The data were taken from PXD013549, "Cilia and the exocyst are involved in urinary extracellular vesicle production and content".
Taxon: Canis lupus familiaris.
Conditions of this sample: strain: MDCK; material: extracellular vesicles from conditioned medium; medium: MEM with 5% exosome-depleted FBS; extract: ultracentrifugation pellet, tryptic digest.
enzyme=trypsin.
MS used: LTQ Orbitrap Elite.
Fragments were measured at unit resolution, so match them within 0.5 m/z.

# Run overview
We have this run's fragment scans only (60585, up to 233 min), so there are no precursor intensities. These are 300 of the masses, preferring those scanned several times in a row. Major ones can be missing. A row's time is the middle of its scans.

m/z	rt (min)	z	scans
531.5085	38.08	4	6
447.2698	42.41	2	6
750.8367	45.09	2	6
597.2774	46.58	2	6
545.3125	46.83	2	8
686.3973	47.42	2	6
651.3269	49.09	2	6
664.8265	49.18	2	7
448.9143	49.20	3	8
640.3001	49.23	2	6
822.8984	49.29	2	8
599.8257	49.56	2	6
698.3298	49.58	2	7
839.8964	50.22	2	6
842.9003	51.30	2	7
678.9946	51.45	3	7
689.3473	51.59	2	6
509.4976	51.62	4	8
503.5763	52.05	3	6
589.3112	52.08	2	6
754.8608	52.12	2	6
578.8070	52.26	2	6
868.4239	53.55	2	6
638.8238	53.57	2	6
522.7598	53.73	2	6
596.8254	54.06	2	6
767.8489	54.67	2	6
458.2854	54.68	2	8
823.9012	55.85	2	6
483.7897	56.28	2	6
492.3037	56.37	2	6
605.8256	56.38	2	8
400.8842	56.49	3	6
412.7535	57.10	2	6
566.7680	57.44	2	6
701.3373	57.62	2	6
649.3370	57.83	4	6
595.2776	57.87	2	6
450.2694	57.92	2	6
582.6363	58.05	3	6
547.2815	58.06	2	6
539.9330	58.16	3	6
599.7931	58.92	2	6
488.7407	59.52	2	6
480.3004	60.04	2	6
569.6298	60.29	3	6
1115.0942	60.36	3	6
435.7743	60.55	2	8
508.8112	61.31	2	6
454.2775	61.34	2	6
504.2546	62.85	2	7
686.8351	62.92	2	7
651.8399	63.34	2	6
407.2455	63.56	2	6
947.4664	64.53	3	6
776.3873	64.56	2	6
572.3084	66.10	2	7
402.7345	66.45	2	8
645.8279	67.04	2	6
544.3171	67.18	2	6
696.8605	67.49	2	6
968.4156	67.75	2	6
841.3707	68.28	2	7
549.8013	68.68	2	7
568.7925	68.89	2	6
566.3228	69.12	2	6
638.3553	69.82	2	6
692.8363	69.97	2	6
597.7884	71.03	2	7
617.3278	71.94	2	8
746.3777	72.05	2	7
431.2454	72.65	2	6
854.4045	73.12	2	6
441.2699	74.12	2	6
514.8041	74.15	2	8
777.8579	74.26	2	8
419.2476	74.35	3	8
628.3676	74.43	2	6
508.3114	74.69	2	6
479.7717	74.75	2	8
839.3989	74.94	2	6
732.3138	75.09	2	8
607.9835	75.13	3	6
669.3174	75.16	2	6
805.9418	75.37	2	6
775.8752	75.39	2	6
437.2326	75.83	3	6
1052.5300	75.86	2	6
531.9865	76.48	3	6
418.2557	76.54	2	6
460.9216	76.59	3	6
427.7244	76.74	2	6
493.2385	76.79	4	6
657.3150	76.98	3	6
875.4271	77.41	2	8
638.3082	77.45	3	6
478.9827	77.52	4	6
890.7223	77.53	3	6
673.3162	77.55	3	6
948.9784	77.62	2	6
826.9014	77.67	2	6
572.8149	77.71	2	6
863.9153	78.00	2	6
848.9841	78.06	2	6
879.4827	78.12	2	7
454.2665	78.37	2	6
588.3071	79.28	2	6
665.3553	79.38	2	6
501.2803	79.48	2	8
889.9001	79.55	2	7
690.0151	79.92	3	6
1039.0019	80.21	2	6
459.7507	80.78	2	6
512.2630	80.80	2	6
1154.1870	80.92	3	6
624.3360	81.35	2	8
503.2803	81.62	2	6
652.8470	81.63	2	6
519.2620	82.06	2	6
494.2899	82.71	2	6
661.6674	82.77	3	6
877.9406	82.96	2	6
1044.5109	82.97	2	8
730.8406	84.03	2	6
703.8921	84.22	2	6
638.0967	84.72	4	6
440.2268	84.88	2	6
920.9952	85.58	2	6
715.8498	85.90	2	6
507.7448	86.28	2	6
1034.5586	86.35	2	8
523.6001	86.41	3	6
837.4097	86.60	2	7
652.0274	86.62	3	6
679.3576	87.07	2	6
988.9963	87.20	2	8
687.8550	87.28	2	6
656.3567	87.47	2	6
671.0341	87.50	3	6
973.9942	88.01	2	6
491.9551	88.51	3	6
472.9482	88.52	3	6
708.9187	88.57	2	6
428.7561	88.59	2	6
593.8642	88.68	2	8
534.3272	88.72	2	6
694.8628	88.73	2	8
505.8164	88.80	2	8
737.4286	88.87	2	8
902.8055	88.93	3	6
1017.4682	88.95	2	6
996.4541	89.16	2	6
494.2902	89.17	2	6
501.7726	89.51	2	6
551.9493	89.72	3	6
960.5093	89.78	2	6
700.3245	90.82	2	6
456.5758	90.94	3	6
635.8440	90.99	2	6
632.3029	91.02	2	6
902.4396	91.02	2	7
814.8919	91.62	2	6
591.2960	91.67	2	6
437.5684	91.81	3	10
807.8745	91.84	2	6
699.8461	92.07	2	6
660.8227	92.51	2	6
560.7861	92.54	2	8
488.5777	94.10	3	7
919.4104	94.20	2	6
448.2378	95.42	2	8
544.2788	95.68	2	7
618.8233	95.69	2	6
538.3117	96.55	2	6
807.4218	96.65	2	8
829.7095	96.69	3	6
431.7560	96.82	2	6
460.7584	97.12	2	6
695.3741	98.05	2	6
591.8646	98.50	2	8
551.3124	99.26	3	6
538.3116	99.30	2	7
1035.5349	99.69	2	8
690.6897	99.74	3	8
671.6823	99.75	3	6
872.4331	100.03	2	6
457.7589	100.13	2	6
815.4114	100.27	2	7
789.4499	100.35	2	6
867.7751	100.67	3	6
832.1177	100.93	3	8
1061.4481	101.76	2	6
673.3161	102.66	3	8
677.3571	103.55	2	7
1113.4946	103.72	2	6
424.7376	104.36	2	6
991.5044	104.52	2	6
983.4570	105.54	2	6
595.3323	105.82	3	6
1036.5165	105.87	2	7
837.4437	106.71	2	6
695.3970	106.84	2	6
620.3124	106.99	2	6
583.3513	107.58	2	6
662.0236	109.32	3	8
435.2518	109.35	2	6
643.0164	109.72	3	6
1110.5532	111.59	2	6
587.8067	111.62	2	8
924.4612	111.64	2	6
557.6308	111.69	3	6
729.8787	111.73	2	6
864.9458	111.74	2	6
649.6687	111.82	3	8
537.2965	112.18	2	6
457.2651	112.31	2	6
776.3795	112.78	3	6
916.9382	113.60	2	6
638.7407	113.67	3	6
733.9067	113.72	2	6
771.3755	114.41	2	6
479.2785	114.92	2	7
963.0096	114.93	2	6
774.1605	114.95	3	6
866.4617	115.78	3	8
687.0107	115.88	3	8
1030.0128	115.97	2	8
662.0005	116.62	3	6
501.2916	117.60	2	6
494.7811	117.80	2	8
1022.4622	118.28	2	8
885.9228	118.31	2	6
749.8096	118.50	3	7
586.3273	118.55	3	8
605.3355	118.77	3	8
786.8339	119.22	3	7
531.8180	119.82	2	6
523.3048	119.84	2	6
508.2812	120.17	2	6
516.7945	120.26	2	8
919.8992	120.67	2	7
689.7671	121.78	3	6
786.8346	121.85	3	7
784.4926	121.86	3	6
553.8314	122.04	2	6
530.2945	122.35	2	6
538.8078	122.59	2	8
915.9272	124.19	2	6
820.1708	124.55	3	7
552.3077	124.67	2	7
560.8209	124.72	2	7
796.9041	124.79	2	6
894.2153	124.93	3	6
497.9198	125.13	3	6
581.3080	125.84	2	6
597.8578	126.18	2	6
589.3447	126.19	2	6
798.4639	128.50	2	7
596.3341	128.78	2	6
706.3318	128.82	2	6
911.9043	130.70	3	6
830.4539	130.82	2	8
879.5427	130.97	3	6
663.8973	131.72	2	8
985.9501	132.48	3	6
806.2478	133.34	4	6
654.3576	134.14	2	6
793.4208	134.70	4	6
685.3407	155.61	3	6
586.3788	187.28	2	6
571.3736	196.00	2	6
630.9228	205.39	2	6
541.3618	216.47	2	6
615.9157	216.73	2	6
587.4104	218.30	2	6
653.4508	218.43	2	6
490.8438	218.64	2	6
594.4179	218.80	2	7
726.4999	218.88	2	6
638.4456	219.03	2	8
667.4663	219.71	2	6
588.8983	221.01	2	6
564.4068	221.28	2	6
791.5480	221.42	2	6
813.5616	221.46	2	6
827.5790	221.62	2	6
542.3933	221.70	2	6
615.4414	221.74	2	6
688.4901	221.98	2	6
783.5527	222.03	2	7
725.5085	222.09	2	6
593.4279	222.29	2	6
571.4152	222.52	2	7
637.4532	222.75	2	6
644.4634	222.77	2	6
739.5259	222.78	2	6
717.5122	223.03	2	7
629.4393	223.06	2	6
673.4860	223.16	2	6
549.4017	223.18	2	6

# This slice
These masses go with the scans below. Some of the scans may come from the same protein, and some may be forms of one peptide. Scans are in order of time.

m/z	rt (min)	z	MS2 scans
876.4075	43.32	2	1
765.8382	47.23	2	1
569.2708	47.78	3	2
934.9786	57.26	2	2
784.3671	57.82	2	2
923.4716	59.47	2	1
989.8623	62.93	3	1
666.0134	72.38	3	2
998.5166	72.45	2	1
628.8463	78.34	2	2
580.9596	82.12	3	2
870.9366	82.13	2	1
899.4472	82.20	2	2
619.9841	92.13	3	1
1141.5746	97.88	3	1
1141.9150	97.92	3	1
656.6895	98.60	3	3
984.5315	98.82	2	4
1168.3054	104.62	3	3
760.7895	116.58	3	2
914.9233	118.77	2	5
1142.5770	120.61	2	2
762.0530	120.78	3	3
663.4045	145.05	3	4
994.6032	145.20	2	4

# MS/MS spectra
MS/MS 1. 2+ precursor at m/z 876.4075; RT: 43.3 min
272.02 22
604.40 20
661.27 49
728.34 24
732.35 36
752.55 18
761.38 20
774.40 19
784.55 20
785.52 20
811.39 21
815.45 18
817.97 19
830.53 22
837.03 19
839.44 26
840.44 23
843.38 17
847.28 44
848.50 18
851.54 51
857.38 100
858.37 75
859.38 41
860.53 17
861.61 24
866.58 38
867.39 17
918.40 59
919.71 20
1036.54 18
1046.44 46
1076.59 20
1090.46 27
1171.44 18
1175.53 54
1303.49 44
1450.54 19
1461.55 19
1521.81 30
Suggested sequence: TQAFQEQGEAGGSSTPR with an M+1 precursor
Match confidence: 0.99
From: protein-serine/threonine phosphatase (SSH3, A0A8P0NDM7)
Identified fragments: 918.40 y10+ | 1175.53 y12+ | 661.27 y7+ | 1046.44 y11+ | 1303.49 y13+ | 866.58 precursor-H2O++ | 732.35 y8+ | 1521.81 y15+ | 1090.46 b10+ | 272.02 y2+ | 604.40 y6+ | 761.38 y15++ | 1450.54 y14+ | 1461.55 b15-H2O+ | 815.45 b7-H2O+ | 752.55 y15-H2O++ | 843.38 y9-H2O+

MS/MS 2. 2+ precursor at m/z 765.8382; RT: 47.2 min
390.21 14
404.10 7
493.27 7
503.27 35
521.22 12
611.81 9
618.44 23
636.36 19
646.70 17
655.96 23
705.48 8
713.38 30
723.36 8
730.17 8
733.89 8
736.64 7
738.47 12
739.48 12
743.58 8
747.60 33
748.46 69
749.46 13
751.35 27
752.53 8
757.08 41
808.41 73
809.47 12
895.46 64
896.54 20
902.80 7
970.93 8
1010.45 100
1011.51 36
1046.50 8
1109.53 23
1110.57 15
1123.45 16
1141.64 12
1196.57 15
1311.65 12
Suggested sequence: GYGGSVDSGPTYNEK
Match confidence: 0.99
From: ADAM metallopeptidase domain 9 (ADAM9, A0A8C0N948)
Identified fragments: 1010.45 y9+ | 808.41 y7+ | 895.46 y8+ | 757.08 precursor-H2O++ | 1011.51 y9+ 13C | 503.27 b6-H2O+ | 751.35 y6+ | 1109.53 y10+ | 655.96 y13++ | 896.54 y8+ 13C | 636.36 b7+ or y5-H2O+ | 1123.45 b12-H2O+ | 1196.57 y11+ | 1110.57 y10+ 13C | 390.21 y3+ | 521.22 b6+ | 1141.64 b12+ | 809.47 y7+ 13C | 723.36 b8+ | 705.48 b8-H2O+ | 752.53 y6+ 13C | 404.10 b5-H2O+ | 493.27 a6+

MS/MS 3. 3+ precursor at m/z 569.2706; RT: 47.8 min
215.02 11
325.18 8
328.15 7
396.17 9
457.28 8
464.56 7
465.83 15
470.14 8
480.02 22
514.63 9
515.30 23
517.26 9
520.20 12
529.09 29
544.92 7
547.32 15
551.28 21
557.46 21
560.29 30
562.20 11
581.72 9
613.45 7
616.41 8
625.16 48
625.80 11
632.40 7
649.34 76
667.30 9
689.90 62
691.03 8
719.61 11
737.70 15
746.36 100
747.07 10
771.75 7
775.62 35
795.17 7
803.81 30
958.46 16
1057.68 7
Suggested sequence: VDLESEREVSSNEGR
Match confidence: 0.99
From: a variant or close relative of Ras-related protein Rap-2 (RAP2B, A0A8C0SY13)
Identified fragments: 746.36 y13++ | 649.34 y6+ | 689.90 y12++ | 625.16 y11++ | 803.81 y14++ | 529.09 b9++ | 480.02 b8++ | 958.46 b8+ | 520.20 b9-H2O++ | 562.20 y5+ | 215.02 b2+ | 581.72 y10++ | 517.26 y9++ | 325.18 y6++ | 616.41 b11++ or y11-H2O++ | 328.15 b3+ | 632.40 y6-NH3+ | 1057.68 b9+

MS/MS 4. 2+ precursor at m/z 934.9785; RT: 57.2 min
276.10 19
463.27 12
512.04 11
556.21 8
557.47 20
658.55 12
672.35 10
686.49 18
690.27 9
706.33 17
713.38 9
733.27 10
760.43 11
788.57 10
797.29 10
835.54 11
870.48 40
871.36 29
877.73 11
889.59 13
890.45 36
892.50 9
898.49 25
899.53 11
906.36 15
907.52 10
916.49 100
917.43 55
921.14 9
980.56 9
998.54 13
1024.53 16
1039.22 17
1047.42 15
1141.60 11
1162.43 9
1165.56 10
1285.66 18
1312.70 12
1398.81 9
Suggested sequence: TNAIALGSAQAGQEPGAGQK
Match confidence: 0.90
From: Ras-related protein Rab-25 (RAB25, E2RQ15)
Identified fragments: 557.47 y6+ | 1285.66 y14+ | 686.49 y7+ | 998.54 b11+ | 1312.70 b14+ | 1141.60 y12+ | 1165.56 b13-H2O+ | 1398.81 y15+ | 980.56 b11-H2O+

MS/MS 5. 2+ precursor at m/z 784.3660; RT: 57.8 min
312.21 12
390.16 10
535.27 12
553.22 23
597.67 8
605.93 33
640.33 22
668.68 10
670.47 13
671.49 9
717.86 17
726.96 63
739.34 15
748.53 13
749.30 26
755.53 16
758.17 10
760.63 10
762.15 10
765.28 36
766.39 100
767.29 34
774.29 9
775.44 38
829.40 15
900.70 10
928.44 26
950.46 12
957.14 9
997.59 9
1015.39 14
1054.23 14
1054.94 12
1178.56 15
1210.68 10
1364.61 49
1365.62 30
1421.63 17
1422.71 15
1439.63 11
Suggested sequence: DLEGEREVSYGEGK
Match confidence: 0.99
From: Ras-related protein Rap-2 (RAP2B, A0A8C0SY13)
Identified fragments: 726.96 y13++ | 1364.61 b12+ | 775.44 precursor-H2O++ | 605.93 y11++ | 1365.62 b12+ 13C | 928.44 b8+ | 553.22 y5+ | 640.33 y6+ | 1421.63 b13+ | 717.86 y13-H2O++ | 739.34 y7+ | 1422.71 b13+ 13C | 829.40 b7+ | 1178.56 b10+ | 1015.39 b9+ | 670.47 y12++ | 535.27 y5-H2O+ | 1210.68 y11+ | 390.16 y4+

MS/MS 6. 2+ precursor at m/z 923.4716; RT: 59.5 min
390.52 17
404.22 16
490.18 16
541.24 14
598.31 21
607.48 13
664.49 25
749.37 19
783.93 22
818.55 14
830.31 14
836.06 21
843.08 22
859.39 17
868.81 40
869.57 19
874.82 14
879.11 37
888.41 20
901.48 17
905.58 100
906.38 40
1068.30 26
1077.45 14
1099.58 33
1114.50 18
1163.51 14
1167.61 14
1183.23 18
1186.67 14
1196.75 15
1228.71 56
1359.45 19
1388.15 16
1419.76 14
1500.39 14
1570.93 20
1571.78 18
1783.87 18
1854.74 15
Suggested sequence: ASQSRPNSSALETLGAEK
Match confidence: 0.90
From: non-specific serine/threonine protein kinase (STK10, A0A8C0PY59)
Identified fragments: 1228.71 b12+ | 879.11 y17-H2O++ | 1099.58 b11+ | 888.41 y17++ | 1570.93 b16+ | 1571.78 b16+ 13C | 404.22 y4+

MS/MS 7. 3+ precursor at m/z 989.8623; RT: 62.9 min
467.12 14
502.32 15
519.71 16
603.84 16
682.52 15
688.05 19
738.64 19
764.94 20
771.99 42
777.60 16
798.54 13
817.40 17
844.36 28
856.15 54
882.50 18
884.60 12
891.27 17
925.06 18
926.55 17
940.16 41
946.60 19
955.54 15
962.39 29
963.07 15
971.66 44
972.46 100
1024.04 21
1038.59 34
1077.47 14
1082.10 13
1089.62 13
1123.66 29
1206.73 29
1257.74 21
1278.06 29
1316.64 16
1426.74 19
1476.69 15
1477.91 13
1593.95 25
Suggested sequence: AQAAAATPAPAPAPAPAPAPAPAPASTPAAQAPK
Match confidence: 0.90
From: Ribosomal protein L29 (A0A8C0MRJ6)
Identified fragments: 856.15 y19++ | 771.99 y17++ | 940.16 y21++ | 1038.59 y11+ | 1206.73 y13+ | 1593.95 b19+ | 1257.74 b15+ | 1024.04 y23++ | 688.05 y15++ | 603.84 y13++ | 682.52 y7+ or b8+ | 798.54 y18-H2O++ | 1089.62 b13+

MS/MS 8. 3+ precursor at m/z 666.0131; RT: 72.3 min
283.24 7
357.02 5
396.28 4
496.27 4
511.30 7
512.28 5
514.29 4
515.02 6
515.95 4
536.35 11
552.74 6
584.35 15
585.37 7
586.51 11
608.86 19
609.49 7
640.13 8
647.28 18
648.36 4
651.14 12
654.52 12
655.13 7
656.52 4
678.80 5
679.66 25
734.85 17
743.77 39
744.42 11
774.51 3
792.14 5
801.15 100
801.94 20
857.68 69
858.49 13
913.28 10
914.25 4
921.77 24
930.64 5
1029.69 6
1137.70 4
Suggested sequence: GPQLDQGEAAVAFKPTPNR
Match confidence: 0.99
From: Epidermal growth factor receptor kinase substrate 8 (A0A8C0RTH5)
Identified fragments: 801.15 y15++ | 857.68 y16++ | 743.77 y14++ | 679.66 y13++ | 921.77 y17++ | 608.86 y17-H2O+++ | 647.28 y18+++ | 734.85 y14-H2O++ or y14-NH3++ | 584.35 y5+ | 651.14 y12++ | 586.51 y11++ | 511.30 b5+ | 585.37 y5+ 13C | 283.24 b3+ | 1029.69 y9+ | 357.02 y6++ | 792.14 y15-H2O++ | 930.64 y8+ | 496.27 y14+++ | 1137.70 b12+ | 396.28 b4+

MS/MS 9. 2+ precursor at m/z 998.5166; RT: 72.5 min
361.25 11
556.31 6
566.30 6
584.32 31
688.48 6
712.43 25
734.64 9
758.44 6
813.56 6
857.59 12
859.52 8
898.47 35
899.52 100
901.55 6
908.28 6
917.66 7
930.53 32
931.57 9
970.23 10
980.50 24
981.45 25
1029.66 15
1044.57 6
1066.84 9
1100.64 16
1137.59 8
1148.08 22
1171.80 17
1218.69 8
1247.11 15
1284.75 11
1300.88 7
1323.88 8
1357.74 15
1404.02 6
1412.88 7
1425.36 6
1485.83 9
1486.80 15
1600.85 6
The same neutral mass as scan 8, at another charge and at about the same time. Recurring here: scan 8's b12+, y5+, y8+, y9+ and y16++.
Suggested sequence: GPQLDQGEAAVAFKPTPNR
Match confidence: 0.99
From: Epidermal growth factor receptor kinase substrate 8 (A0A8C0RTH5)
Identified fragments: 930.53 y8+ | 584.32 y5+ | 712.43 y6+ | 1171.80 y11+ | 1100.64 y10+ | 1357.74 y13+ | 1029.66 y9+ | 857.59 y16++ | 1284.75 b13+ | 970.23 y18++ | 1485.83 y14+ | 931.57 y8+ 13C | 734.64 y14-H2O++ | 1137.59 b12+ | 859.52 y7+ | 1300.88 y12+ | 1412.88 b14+ | 1600.85 y15+ | 566.30 y5-H2O+

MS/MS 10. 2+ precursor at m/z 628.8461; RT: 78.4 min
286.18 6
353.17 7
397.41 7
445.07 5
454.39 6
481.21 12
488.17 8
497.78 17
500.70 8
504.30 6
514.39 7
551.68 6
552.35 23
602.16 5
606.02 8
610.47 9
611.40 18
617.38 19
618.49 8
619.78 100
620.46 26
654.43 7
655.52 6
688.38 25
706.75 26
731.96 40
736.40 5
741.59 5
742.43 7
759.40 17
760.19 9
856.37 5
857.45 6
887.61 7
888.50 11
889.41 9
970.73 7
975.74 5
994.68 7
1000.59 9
Suggested sequence: QQLQAALEEVK
Match confidence: 0.99
From: Bone marrow stromal antigen 2 (bst2-1, A0A7R6PQ54)
Identified fragments: 619.78 precursor-H2O++ | 688.38 y6+ | 552.35 b5-NH3+ | 617.38 y5+ | 759.40 y7+ | 481.21 b4-NH3+ | 1000.59 y9+ | 500.70 y9++ | 618.49 y5+ 13C | 353.17 b3-NH3+ | 742.43 y7-NH3+ | 887.61 y8+ | 504.30 y4+ | 736.40 b7-NH3+

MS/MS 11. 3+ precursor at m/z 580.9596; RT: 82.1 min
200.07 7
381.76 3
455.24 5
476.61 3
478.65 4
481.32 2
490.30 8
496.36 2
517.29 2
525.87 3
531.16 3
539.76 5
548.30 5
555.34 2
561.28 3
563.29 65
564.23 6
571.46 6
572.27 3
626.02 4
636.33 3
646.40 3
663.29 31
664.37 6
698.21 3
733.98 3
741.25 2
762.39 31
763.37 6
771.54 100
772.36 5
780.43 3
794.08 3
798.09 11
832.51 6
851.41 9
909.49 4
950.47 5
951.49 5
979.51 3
Suggested sequence: AKPPPPDEFVDC(cam)LQK
Match confidence: 0.99
From: Epidermal growth factor receptor kinase substrate 8 (A0A8C0RTH5)
Identified fragments: 771.54 y13++ | 762.39 y6+ | 663.29 y5+ | 798.09 b14++ | 490.30 b9++ | 200.07 b2+ | 832.51 b8+ | 664.37 y5+ 13C | 763.37 y6+ 13C | 539.76 b10++ | 548.30 y4+ | 455.24 y7++ | 909.49 y7+ | 626.02 y10++ | 733.98 b13++ | 979.51 b9+ | 381.76 y6++

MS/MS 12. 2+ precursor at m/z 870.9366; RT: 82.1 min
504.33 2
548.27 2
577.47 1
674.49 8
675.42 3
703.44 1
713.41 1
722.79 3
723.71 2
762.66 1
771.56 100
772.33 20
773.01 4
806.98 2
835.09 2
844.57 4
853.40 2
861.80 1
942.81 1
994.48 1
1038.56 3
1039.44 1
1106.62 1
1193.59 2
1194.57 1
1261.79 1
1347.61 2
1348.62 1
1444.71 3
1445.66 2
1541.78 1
Suggested sequence: AKPPPPDEFVDC(cam)LQK
Match confidence: 0.99
From: Epidermal growth factor receptor kinase substrate 8 (A0A8C0RTH5)
Identified fragments: 771.56 y13++ | 674.49 y11++ | 1444.71 y12+ | 1038.56 y8+ | 722.79 y12++ | 1347.61 y11+ | 548.27 y4+ | 1193.59 b11+ | 1445.66 y12+ 13C | 1348.62 y11+ 13C | 1194.57 b11+ 13C | 1039.44 y8+ 13C | 703.44 b7+

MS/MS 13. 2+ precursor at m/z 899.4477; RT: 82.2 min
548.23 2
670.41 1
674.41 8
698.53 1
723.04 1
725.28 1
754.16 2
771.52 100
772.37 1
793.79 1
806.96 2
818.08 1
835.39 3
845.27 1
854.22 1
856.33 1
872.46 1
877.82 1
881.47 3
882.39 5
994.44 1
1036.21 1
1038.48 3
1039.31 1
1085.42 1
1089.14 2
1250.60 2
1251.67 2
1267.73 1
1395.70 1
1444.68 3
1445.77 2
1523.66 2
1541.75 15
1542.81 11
Against scan 12, the neutral mass is about 57.02 Da heavier. The peaks in common include scan 12's y8+, y11++, y12+ and y13++.
Suggested sequence: (cam)-AKPPPPDEFVDC(cam)LQK
Match confidence: 0.85
Close rivals: something unlisted, 0.15
From: Epidermal growth factor receptor kinase substrate 8 (A0A8C0RTH5)
Identified fragments: 771.52 y13++ | 1541.75 y13+ | 1542.81 y13+ 13C | 674.41 y11++ | 1444.68 y12+ | 1038.48 y8+ | 835.39 y14++ | 1445.77 y12+ 13C | 1039.31 y8+ 13C

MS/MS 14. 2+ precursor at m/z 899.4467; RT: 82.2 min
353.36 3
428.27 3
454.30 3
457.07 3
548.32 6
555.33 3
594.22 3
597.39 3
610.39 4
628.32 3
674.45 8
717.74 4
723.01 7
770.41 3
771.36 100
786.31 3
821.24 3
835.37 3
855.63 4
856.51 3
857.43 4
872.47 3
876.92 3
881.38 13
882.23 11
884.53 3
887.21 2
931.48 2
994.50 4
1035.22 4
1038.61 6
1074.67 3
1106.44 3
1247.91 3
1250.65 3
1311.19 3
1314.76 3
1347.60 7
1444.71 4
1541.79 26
Same precursor as scan 13 and at about the same time. Recurring here: that scan's y8+, y11++, y12+, y13+, y13++ and y14++.
Suggested sequence: (cam)-AKPPPPDEFVDC(cam)LQK
Match confidence: 0.85
Close rivals: something unlisted, 0.15
From: Epidermal growth factor receptor kinase substrate 8 (A0A8C0RTH5)
Identified fragments: 771.36 y13++ | 1541.79 y13+ | 674.45 y11++ | 723.01 y12++ | 1347.60 y11+ | 1038.61 y8+ | 1444.71 y12+ | 835.37 y14++ | 872.47 b8-NH3+ | 628.32 b6-NH3+

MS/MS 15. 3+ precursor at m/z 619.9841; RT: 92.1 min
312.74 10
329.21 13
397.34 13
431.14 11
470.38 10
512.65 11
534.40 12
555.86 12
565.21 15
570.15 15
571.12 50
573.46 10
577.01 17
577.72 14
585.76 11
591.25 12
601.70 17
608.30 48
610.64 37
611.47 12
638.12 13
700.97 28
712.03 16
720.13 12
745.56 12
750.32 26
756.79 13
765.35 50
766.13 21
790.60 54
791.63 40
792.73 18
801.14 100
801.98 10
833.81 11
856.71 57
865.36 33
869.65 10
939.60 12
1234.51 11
Suggested sequence: (ac)-SQAEFDKAAEDVKHLK
Match confidence: 0.99
From: Acyl-CoA-binding protein (DBI, Q9TQX6)
Identified fragments: 801.14 y14++ | 856.71 b15++ | 765.35 y13++ | 865.36 y15++ | 700.97 y12++ | 570.15 y10++ | 329.21 b3+ | 397.34 y3+ | 939.60 y8+ | 1234.51 b11+ | 312.74 y5++ | 470.38 y8++

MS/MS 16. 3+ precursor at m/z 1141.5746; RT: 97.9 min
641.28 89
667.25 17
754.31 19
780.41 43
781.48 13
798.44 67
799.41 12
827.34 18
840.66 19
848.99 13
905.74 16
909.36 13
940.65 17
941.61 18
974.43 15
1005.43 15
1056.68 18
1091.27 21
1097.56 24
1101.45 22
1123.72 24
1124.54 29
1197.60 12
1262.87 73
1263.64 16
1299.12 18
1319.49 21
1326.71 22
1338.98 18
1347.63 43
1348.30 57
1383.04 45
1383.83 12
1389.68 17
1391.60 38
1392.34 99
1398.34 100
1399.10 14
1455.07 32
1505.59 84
Suggested sequence: AADGVTLTGINQTGDQALQNKPSSDLSVPSNPAR
Match confidence: 0.90
From: Protein kinase C and casein kinase substrate in neurons 2 (PACSIN2, A0A8C0M571)
Identified fragments: 1398.34 y27++ | 641.28 y6+ | 1505.59 y29++ | 1262.87 y24++ | 1347.63 y26++ | 1391.60 b28++ | 1455.07 y28++ | 1124.54 b12-NH3+ or y11-H2O+ | 1097.56 b22++ | 1123.72 b12-H2O+ | 1326.71 y13+ | 1319.49 y25++ | 1091.27 y21++ | 1299.12 b26++ | 827.34 y8+ | 940.65 y9+ | 905.74 y17++ | 1005.43 y19++ | 848.99 y16++

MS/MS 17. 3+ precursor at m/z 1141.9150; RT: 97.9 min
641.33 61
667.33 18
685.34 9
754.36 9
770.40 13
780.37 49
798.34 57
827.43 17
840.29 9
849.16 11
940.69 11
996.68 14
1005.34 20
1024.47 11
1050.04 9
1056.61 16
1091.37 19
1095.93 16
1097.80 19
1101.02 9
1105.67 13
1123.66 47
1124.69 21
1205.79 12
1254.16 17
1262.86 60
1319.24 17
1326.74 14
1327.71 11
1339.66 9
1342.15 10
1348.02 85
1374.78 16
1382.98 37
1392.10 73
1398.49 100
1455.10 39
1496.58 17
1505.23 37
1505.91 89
Suggested sequence: AADGVTLTGINQTGDQALQNKPSSDLSVPSNPAR with an M+1 precursor
Match confidence: 0.85
Close rivals: something unlisted, 0.15
From: Protein kinase C and casein kinase substrate in neurons 2 (PACSIN2, A0A8C0M571)
Identified fragments: 1398.49 y27++ | 1348.02 y26++ | 1392.10 b28++ | 641.33 y6+ | 1262.86 y24++ | 798.34 b17-H2O++ or y23-H2O+++ | 1123.66 b12-H2O+ | 1455.10 y28++ | 1505.23 y29++ | 1382.98 b28-H2O++ | 1124.69 b12-H2O+ 13C | 1005.34 y19++ | 1097.80 b22++ | 1091.37 y21++ | 827.43 y8+ | 1319.24 y25++ | 1326.74 y13+ | 1205.79 y23++ | 849.16 y16++ | 1327.71 y13+ 13C | 940.69 y9+ | 1342.15 b27++

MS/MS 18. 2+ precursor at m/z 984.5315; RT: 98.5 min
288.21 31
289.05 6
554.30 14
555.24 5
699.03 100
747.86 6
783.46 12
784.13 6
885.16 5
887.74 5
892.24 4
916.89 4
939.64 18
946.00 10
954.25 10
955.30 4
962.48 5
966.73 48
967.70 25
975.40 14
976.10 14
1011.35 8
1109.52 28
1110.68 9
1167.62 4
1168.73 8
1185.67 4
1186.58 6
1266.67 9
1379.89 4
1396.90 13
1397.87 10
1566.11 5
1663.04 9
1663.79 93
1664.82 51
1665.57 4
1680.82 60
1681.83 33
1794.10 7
Suggested sequence: QATVGDINTERPGLLDLR
Match confidence: 0.90
From: Acyl-CoA-binding protein (DBI, Q9TQX6)
Identified fragments: 699.03 y12++ | 1663.79 b16-NH3+ | 1680.82 b16+ | 1664.82 b16-NH3+ 13C | 1681.83 b16+ 13C | 288.21 y2+ | 939.64 y8+ | 975.40 precursor-H2O++ | 554.30 b6-H2O+ | 1396.90 y12+ | 783.46 y7+ | 1397.87 y12+ 13C | 1266.67 y11-NH3+ | 1663.04 b16-H2O+ | 1011.35 b10-H2O+ | 1168.73 b11-NH3+ | 1794.10 b17+ | 885.16 y16++ | 1167.62 b11-H2O+ | 1379.89 y12-NH3+ | 1185.67 b11+

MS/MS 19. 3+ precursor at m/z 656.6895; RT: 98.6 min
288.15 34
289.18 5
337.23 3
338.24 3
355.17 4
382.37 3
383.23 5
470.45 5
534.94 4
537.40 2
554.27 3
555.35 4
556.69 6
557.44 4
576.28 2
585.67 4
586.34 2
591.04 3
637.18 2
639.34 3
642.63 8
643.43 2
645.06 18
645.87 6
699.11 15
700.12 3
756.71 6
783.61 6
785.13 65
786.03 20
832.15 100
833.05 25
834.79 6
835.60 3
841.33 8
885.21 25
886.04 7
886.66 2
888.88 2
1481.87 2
Same neutral mass as scan 18, in a different charge state and at about the same time. Shared peaks include scan 18's y2+, y12++ and y16++.
Suggested sequence: QATVGDINTERPGLLDLR
Match confidence: 0.99
From: Acyl-CoA-binding protein (DBI, Q9TQX6)
Identified fragments: 832.15 b16-H2O++ | 785.13 y14++ | 288.15 y2+ | 885.21 y16++ | 699.11 y12++ | 642.63 y11++ | 834.79 y15++ | 756.71 y13++ | 556.69 y15+++ | 383.23 b4-NH3+ | 470.45 y8++ | 585.67 y10++ | 555.35 b6-NH3+ | 534.94 y9++ | 554.27 b6-H2O+

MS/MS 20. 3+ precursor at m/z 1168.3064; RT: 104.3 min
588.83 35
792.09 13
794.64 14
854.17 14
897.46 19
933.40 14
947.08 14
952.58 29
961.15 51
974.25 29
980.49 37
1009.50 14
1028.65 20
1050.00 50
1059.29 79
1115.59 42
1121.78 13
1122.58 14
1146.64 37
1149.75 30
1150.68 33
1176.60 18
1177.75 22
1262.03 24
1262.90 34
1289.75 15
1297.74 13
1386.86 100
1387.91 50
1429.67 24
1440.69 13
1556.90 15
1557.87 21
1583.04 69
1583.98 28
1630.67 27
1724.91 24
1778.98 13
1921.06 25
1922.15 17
Suggested sequence: GPRPTDTPSAPSPPPTPAPVPVPLPPSTPAPVSVPK
Match confidence: 0.90
From: Epidermal growth factor receptor kinase substrate 8 (A0A8C0RTH5)
Identified fragments: 1386.86 y14+ | 1059.29 b22++ | 1583.04 y16+ | 961.15 b20++ | 1387.91 y14+ 13C | 1146.64 b12-H2O+ | 980.49 b10+ | 588.83 y12++ | 1149.75 y35+++ | 974.25 y20++ | 1583.98 y16+ 13C | 1630.67 b34++ | 1921.06 b20+ | 1724.91 b18+ | 1176.60 y12+ | 1922.15 b20+ 13C | 1556.90 b16+ | 1289.75 y13+ | 1009.50 b21++ | 854.17 b18-H2O++ | 794.64 y8+ | 1778.98 y18+ | 792.09 y16++ | 1121.78 y23++ | 1440.69 y30++ | 1297.74 y27++

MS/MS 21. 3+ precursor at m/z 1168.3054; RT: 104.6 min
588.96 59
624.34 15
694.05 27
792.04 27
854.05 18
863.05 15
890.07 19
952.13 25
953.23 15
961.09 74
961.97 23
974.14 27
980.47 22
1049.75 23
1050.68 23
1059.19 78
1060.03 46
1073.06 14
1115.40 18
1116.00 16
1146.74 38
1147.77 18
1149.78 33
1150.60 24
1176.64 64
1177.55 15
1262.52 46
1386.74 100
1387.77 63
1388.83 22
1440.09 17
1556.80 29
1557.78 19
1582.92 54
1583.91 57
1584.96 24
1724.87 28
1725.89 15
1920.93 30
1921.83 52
The same precursor as scan 20 and at about the same time. Shared peaks include scan 20's b22++, y12+, y12++, y14+, y16+, y16++, y20++ and y35+++.
Suggested sequence: GPRPTDTPSAPSPPPTPAPVPVPLPPSTPAPVSVPK
Match confidence: 0.60
Close rivals: something unlisted, 0.40
From: Epidermal growth factor receptor kinase substrate 8 (A0A8C0RTH5), if the peptide is right
Identified fragments: 1386.74 y14+ | 1059.19 b22++ | 961.09 b20++ | 1176.64 y12+ | 1387.77 y14+ 13C | 588.96 y12++ | 1583.91 y16+ 13C | 1582.92 y16+ | 1262.52 y26++ | 1149.78 y35+++ | 1920.93 b20+ | 1556.80 b16+ | 1724.87 b18+ | 792.04 y16++ | 694.05 y14++ | 974.14 y20++ | 952.13 b20-H2O++ | 980.47 b10+ | 890.07 y18++ | 1557.78 b16+ 13C | 854.05 b18-H2O++ | 1440.09 y30++ | 1177.55 y12+ 13C | 1725.89 b18+ 13C | 624.34 b6+ | 863.05 b18++ | 1073.06 y22++

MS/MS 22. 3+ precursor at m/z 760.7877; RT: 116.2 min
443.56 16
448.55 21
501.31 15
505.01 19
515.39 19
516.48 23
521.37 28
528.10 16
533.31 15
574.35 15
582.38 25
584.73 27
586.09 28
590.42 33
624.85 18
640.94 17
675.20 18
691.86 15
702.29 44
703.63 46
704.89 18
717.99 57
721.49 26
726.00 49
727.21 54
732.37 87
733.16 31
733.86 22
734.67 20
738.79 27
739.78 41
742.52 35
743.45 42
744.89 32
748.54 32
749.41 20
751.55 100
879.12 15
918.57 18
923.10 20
Suggested sequence: no confident match

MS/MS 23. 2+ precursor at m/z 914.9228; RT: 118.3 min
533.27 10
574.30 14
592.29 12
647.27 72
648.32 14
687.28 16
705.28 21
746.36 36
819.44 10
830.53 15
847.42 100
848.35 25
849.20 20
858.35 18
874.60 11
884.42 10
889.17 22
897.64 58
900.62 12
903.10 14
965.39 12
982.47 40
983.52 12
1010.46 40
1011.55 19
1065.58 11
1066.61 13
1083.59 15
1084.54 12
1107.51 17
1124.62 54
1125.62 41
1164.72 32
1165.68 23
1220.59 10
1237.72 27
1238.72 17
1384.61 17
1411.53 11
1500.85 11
Suggested sequence: DTIDFLNYTVNNDER
Match confidence: 0.99
From: Epidermal growth factor receptor kinase substrate 8 (A0A8C0RTH5)
Identified fragments: 847.42 y7+ | 647.27 y5+ | 1124.62 y9+ | 1125.62 y9+ 13C | 1010.46 y8+ | 982.47 b8+ | 746.36 y6+ | 1237.72 y10+ | 848.35 y7+ 13C | 705.28 b6+ | 1011.55 y8+ 13C | 1238.72 y10+ 13C | 1384.61 y11+ | 1107.51 y9-NH3+ | 687.28 b6-H2O+ | 1083.59 b9+ | 648.32 y5+ 13C | 574.30 b5-H2O+ | 592.29 b5+ | 965.39 b8-NH3+ | 1084.54 b9+ 13C | 983.52 b8+ 13C | 1065.58 b9-H2O+ | 533.27 y4+ | 1220.59 y10-NH3+ | 819.44 b7+

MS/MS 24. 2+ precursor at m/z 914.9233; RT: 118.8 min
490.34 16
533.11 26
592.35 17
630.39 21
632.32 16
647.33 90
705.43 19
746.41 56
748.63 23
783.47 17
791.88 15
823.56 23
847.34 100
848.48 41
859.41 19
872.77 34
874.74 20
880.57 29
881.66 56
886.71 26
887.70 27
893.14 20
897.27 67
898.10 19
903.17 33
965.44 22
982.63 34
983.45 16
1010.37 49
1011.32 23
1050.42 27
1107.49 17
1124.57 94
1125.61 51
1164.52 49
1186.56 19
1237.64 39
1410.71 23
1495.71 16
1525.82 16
Same precursor as scan 23 and at about the same time. The peaks in common include that scan's b6+, b8+, y5+, y6+, y7+, y8+, y9+ and y10+.
Suggested sequence: DTIDFLNYTVNNDER
Match confidence: 0.99
From: Epidermal growth factor receptor kinase substrate 8 (A0A8C0RTH5)
Identified fragments: 847.34 y7+ | 1124.57 y9+ | 647.33 y5+ | 746.41 y6+ | 1125.61 y9+ 13C | 1164.52 b10-H2O+ | 1010.37 y8+ | 848.48 y7+ 13C | 1237.64 y10+ | 982.63 b8+ | 1011.32 y8+ 13C | 1410.71 b12+ | 965.44 b8-NH3+ | 630.39 y5-NH3+ | 705.43 b6+ | 1107.49 y9-NH3+ | 592.35 b5+ | 1525.82 b13+ | 983.45 b8+ 13C

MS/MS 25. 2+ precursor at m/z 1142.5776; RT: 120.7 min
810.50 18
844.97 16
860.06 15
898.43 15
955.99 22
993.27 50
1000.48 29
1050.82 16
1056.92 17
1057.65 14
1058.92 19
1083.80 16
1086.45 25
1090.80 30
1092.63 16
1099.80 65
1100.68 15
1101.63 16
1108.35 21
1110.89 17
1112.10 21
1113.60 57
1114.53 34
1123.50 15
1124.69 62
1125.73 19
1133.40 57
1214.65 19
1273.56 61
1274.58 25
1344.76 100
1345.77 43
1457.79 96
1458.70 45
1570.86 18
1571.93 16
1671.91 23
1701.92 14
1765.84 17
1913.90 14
Suggested sequence: AIDGQQTIIAC(cam)IESHQFQPK
Match confidence: 0.99
From: F-actin-capping protein subunit alpha (CAPZA1, A0A8C0SIZ0)
Identified fragments: 1344.76 y11+ | 1457.79 y12+ | 1273.56 y10+ | 1113.60 y9+ | 1133.40 precursor-H2O++ | 993.27 y17++ | 1458.70 y12+ 13C | 1345.77 y11+ 13C | 1114.53 y9+ 13C | 1000.48 y8+ | 1274.58 y10+ 13C | 1671.91 y14+ | 810.50 b8-NH3+ | 1570.86 y13+ | 1765.84 b16+ | 1571.93 y13+ 13C | 1050.82 y18++

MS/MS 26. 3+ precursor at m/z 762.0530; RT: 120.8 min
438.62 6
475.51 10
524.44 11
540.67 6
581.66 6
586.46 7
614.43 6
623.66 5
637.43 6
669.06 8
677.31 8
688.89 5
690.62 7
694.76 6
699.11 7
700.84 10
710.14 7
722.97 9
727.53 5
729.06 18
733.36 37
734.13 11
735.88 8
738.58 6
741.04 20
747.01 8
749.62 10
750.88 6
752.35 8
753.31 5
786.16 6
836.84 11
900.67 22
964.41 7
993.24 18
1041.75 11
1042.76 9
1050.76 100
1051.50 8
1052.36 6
Suggested sequence: AIDGQQTIIAC(cam)IESHQFQPK
Match confidence: 0.90
From: F-actin-capping protein subunit alpha (CAPZA1, A0A8C0SIZ0)
Identified fragments: 1050.76 y18++ | 900.67 y15++ | 993.24 y17++ | 836.84 y14++ | 524.44 y13+++ | 1041.75 y18-H2O++ | 700.84 y18+++ | 964.41 y16++ | 586.46 b11++ | 786.16 y13++ | 750.88 b14++

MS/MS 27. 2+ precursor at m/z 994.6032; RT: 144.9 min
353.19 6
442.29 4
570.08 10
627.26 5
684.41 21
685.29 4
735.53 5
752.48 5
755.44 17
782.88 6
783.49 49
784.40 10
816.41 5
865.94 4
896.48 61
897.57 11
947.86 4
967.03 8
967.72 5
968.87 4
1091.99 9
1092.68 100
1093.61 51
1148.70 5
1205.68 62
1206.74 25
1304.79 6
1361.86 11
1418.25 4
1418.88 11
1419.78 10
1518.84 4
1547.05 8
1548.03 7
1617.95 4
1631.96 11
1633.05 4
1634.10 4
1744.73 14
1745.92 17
Suggested sequence: VTIAQGGGVLPNIQAVLLPK
Match confidence: 0.90
From: a variant or close relative of Histone H2A (H2AC19, A0A8I3NGV0)
Identified fragments: 1092.68 y10+ | 1205.68 y11+ | 896.48 b10+ | 1093.61 y10+ 13C | 783.49 b9+ | 1206.74 y11+ 13C | 684.41 b8+ | 755.44 a9+ | 1418.88 y14+ | 897.57 b10+ 13C | 1631.96 b17+ | 1361.86 y13+ | 784.40 b9+ 13C | 1304.79 y12+ | 627.26 b7+ | 685.29 b8+ 13C | 1518.84 b16+ | 1633.05 b17+ 13C

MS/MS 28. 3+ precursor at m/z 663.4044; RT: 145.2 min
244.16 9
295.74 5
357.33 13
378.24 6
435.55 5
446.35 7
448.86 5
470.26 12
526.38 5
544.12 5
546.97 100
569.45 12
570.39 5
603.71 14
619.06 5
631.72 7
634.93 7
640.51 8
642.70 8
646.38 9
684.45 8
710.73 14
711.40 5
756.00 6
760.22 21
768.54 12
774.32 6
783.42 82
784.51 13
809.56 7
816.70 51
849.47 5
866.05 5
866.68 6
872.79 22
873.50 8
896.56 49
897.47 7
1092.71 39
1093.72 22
Same neutral mass as scan 27, at another charge and at about the same time. The peaks in common include that scan's b8+, b9+, b10+ and y10+.
Suggested sequence: VTIAQGGGVLPNIQAVLLPK
Match confidence: 0.99
From: a variant or close relative of Histone H2A (H2AC19, A0A8I3NGV0)
Identified fragments: 546.97 y10++ | 783.42 b9+ | 816.70 b17++ | 896.56 b10+ | 1092.71 y10+ | 1093.72 y10+ 13C | 760.22 b16++ | 710.73 b15++ | 603.71 y11++ | 784.51 b9+ 13C | 357.33 y3+ | 768.54 y7+ | 470.26 y4+ | 569.45 y5+ | 244.16 y2+ | 684.45 b8+ | 640.51 y6+ | 897.47 b10+ 13C | 448.86 b10++ | 570.39 b6+

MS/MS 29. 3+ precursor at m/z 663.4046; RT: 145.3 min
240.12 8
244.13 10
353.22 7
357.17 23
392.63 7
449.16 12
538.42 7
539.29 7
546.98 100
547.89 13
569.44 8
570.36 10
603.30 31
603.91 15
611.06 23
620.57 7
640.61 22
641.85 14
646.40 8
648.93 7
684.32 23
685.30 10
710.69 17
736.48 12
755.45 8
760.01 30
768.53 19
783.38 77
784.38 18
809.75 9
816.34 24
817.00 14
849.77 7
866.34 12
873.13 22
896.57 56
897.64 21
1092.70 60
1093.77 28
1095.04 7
The same neutral mass as scan 27, in a different charge state and at about the same time. Shared peaks include that scan's b8+, b9+, b10+ and y10+.
Suggested sequence: VTIAQGGGVLPNIQAVLLPK
Match confidence: 0.90
From: a variant or close relative of Histone H2A (H2AC19, A0A8I3NGV0)
Identified fragments: 546.98 y10++ | 783.38 b9+ | 1092.70 y10+ | 896.57 b10+ | 603.30 y11++ | 760.01 b16++ | 1093.77 y10+ 13C | 816.34 b17++ | 611.06 b13++ | 357.17 y3+ | 684.32 b8+ | 873.13 b18++ | 897.64 b10+ 13C | 768.53 y7+ | 784.38 b9+ 13C | 710.69 b15++ | 449.16 b10++ | 244.13 y2+ | 570.36 b6+ | 685.30 b8+ 13C | 569.44 y5+ | 755.45 a9+

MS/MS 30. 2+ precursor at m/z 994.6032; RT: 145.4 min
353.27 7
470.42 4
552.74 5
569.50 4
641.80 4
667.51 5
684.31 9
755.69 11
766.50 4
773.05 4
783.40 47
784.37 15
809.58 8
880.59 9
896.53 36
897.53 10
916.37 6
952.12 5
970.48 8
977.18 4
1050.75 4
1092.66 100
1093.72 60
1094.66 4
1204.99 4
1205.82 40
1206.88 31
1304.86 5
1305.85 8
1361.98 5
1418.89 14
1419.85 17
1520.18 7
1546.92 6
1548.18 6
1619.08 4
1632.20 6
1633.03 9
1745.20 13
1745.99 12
The same precursor as scan 27 and at about the same time. The peaks in common include scan 27's b8+, b9+, b10+, y10+, y11+, y12+, y13+ and y14+.
Suggested sequence: VTIAQGGGVLPNIQAVLLPK
Match confidence: 0.90
From: a variant or close relative of Histone H2A (H2AC19, A0A8I3NGV0)
Identified fragments: 1092.66 y10+ | 1093.72 y10+ 13C | 783.40 b9+ | 1205.82 y11+ | 896.53 b10+ | 1206.88 y11+ 13C | 1419.85 b15+ | 784.37 b9+ 13C | 1418.89 y14+ | 1745.20 b18+ | 897.53 b10+ 13C | 684.31 b8+ | 667.51 b8-NH3+ | 1304.86 y12+ | 1361.98 y13+ | 470.42 y4+ | 569.50 y5+ | 766.50 b9-NH3+

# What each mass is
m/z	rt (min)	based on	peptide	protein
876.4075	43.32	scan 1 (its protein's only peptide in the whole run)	TQAFQEQGEAGGSSTPR with an M+1 precursor	SSH3 (rests on one peptide)
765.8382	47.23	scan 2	GYGGSVDSGPTYNEK	ADAM9
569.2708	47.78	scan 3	VDLESEREVSSNEGR	a variant or close relative of RAP2B
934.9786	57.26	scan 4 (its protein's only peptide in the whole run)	TNAIALGSAQAGQEPGAGQK	RAB25 (rests on one peptide)
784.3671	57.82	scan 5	DLEGEREVSYGEGK	RAP2B
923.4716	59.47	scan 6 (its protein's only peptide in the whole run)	ASQSRPNSSALETLGAEK	STK10 (rests on one peptide)
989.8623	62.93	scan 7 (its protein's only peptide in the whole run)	AQAAAATPAPAPAPAPAPAPAPAPASTPAAQAPK	Ribosomal protein L29 (A0A8C0MRJ6) (rests on one peptide)
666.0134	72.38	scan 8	GPQLDQGEAAVAFKPTPNR	Epidermal growth factor receptor kinase substrate 8 (A0A8C0RTH5)
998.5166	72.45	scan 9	GPQLDQGEAAVAFKPTPNR	Epidermal growth factor receptor kinase substrate 8 (A0A8C0RTH5)
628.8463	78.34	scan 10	QQLQAALEEVK	bst2-1
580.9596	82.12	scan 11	AKPPPPDEFVDC(cam)LQK	Epidermal growth factor receptor kinase substrate 8 (A0A8C0RTH5)
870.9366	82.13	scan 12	AKPPPPDEFVDC(cam)LQK	Epidermal growth factor receptor kinase substrate 8 (A0A8C0RTH5)
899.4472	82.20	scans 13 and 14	(cam)-AKPPPPDEFVDC(cam)LQK	Epidermal growth factor receptor kinase substrate 8 (A0A8C0RTH5)
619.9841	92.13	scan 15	(ac)-SQAEFDKAAEDVKHLK	DBI
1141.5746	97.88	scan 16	AADGVTLTGINQTGDQALQNKPSSDLSVPSNPAR	PACSIN2
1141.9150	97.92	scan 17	AADGVTLTGINQTGDQALQNKPSSDLSVPSNPAR with an M+1 precursor	PACSIN2
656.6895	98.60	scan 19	QATVGDINTERPGLLDLR	DBI
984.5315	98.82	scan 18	QATVGDINTERPGLLDLR	DBI
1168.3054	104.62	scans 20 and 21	GPRPTDTPSAPSPPPTPAPVPVPLPPSTPAPVSVPK	Epidermal growth factor receptor kinase substrate 8 (A0A8C0RTH5)
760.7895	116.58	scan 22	no label	-
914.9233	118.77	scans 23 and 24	DTIDFLNYTVNNDER	Epidermal growth factor receptor kinase substrate 8 (A0A8C0RTH5)
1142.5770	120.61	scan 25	AIDGQQTIIAC(cam)IESHQFQPK	CAPZA1
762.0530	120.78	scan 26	AIDGQQTIIAC(cam)IESHQFQPK	CAPZA1
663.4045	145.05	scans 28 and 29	VTIAQGGGVLPNIQAVLLPK	a variant or close relative of H2AC19
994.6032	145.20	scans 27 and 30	VTIAQGGGVLPNIQAVLLPK	a variant or close relative of H2AC19

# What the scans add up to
- Scans 3 and 5: 2 peptides of Ras-related protein Rap-2 (RAP2B, A0A8C0SY13) or of its close relatives.
- Scans 8, 9, 11, 12, 13, 14, 20, 23 and 24: 4 peptides of Epidermal growth factor receptor kinase substrate 8 (A0A8C0RTH5). These scans cover residues 441-455, 510-524, 621-639 and 746-781 of its 974 residues. Scan 21 may belong here too.
- Scans 15, 18 and 19: 2 peptides of Acyl-CoA-binding protein (DBI, Q9TQX6). These scans cover residues 2-17 and 34-51 of its 87 residues.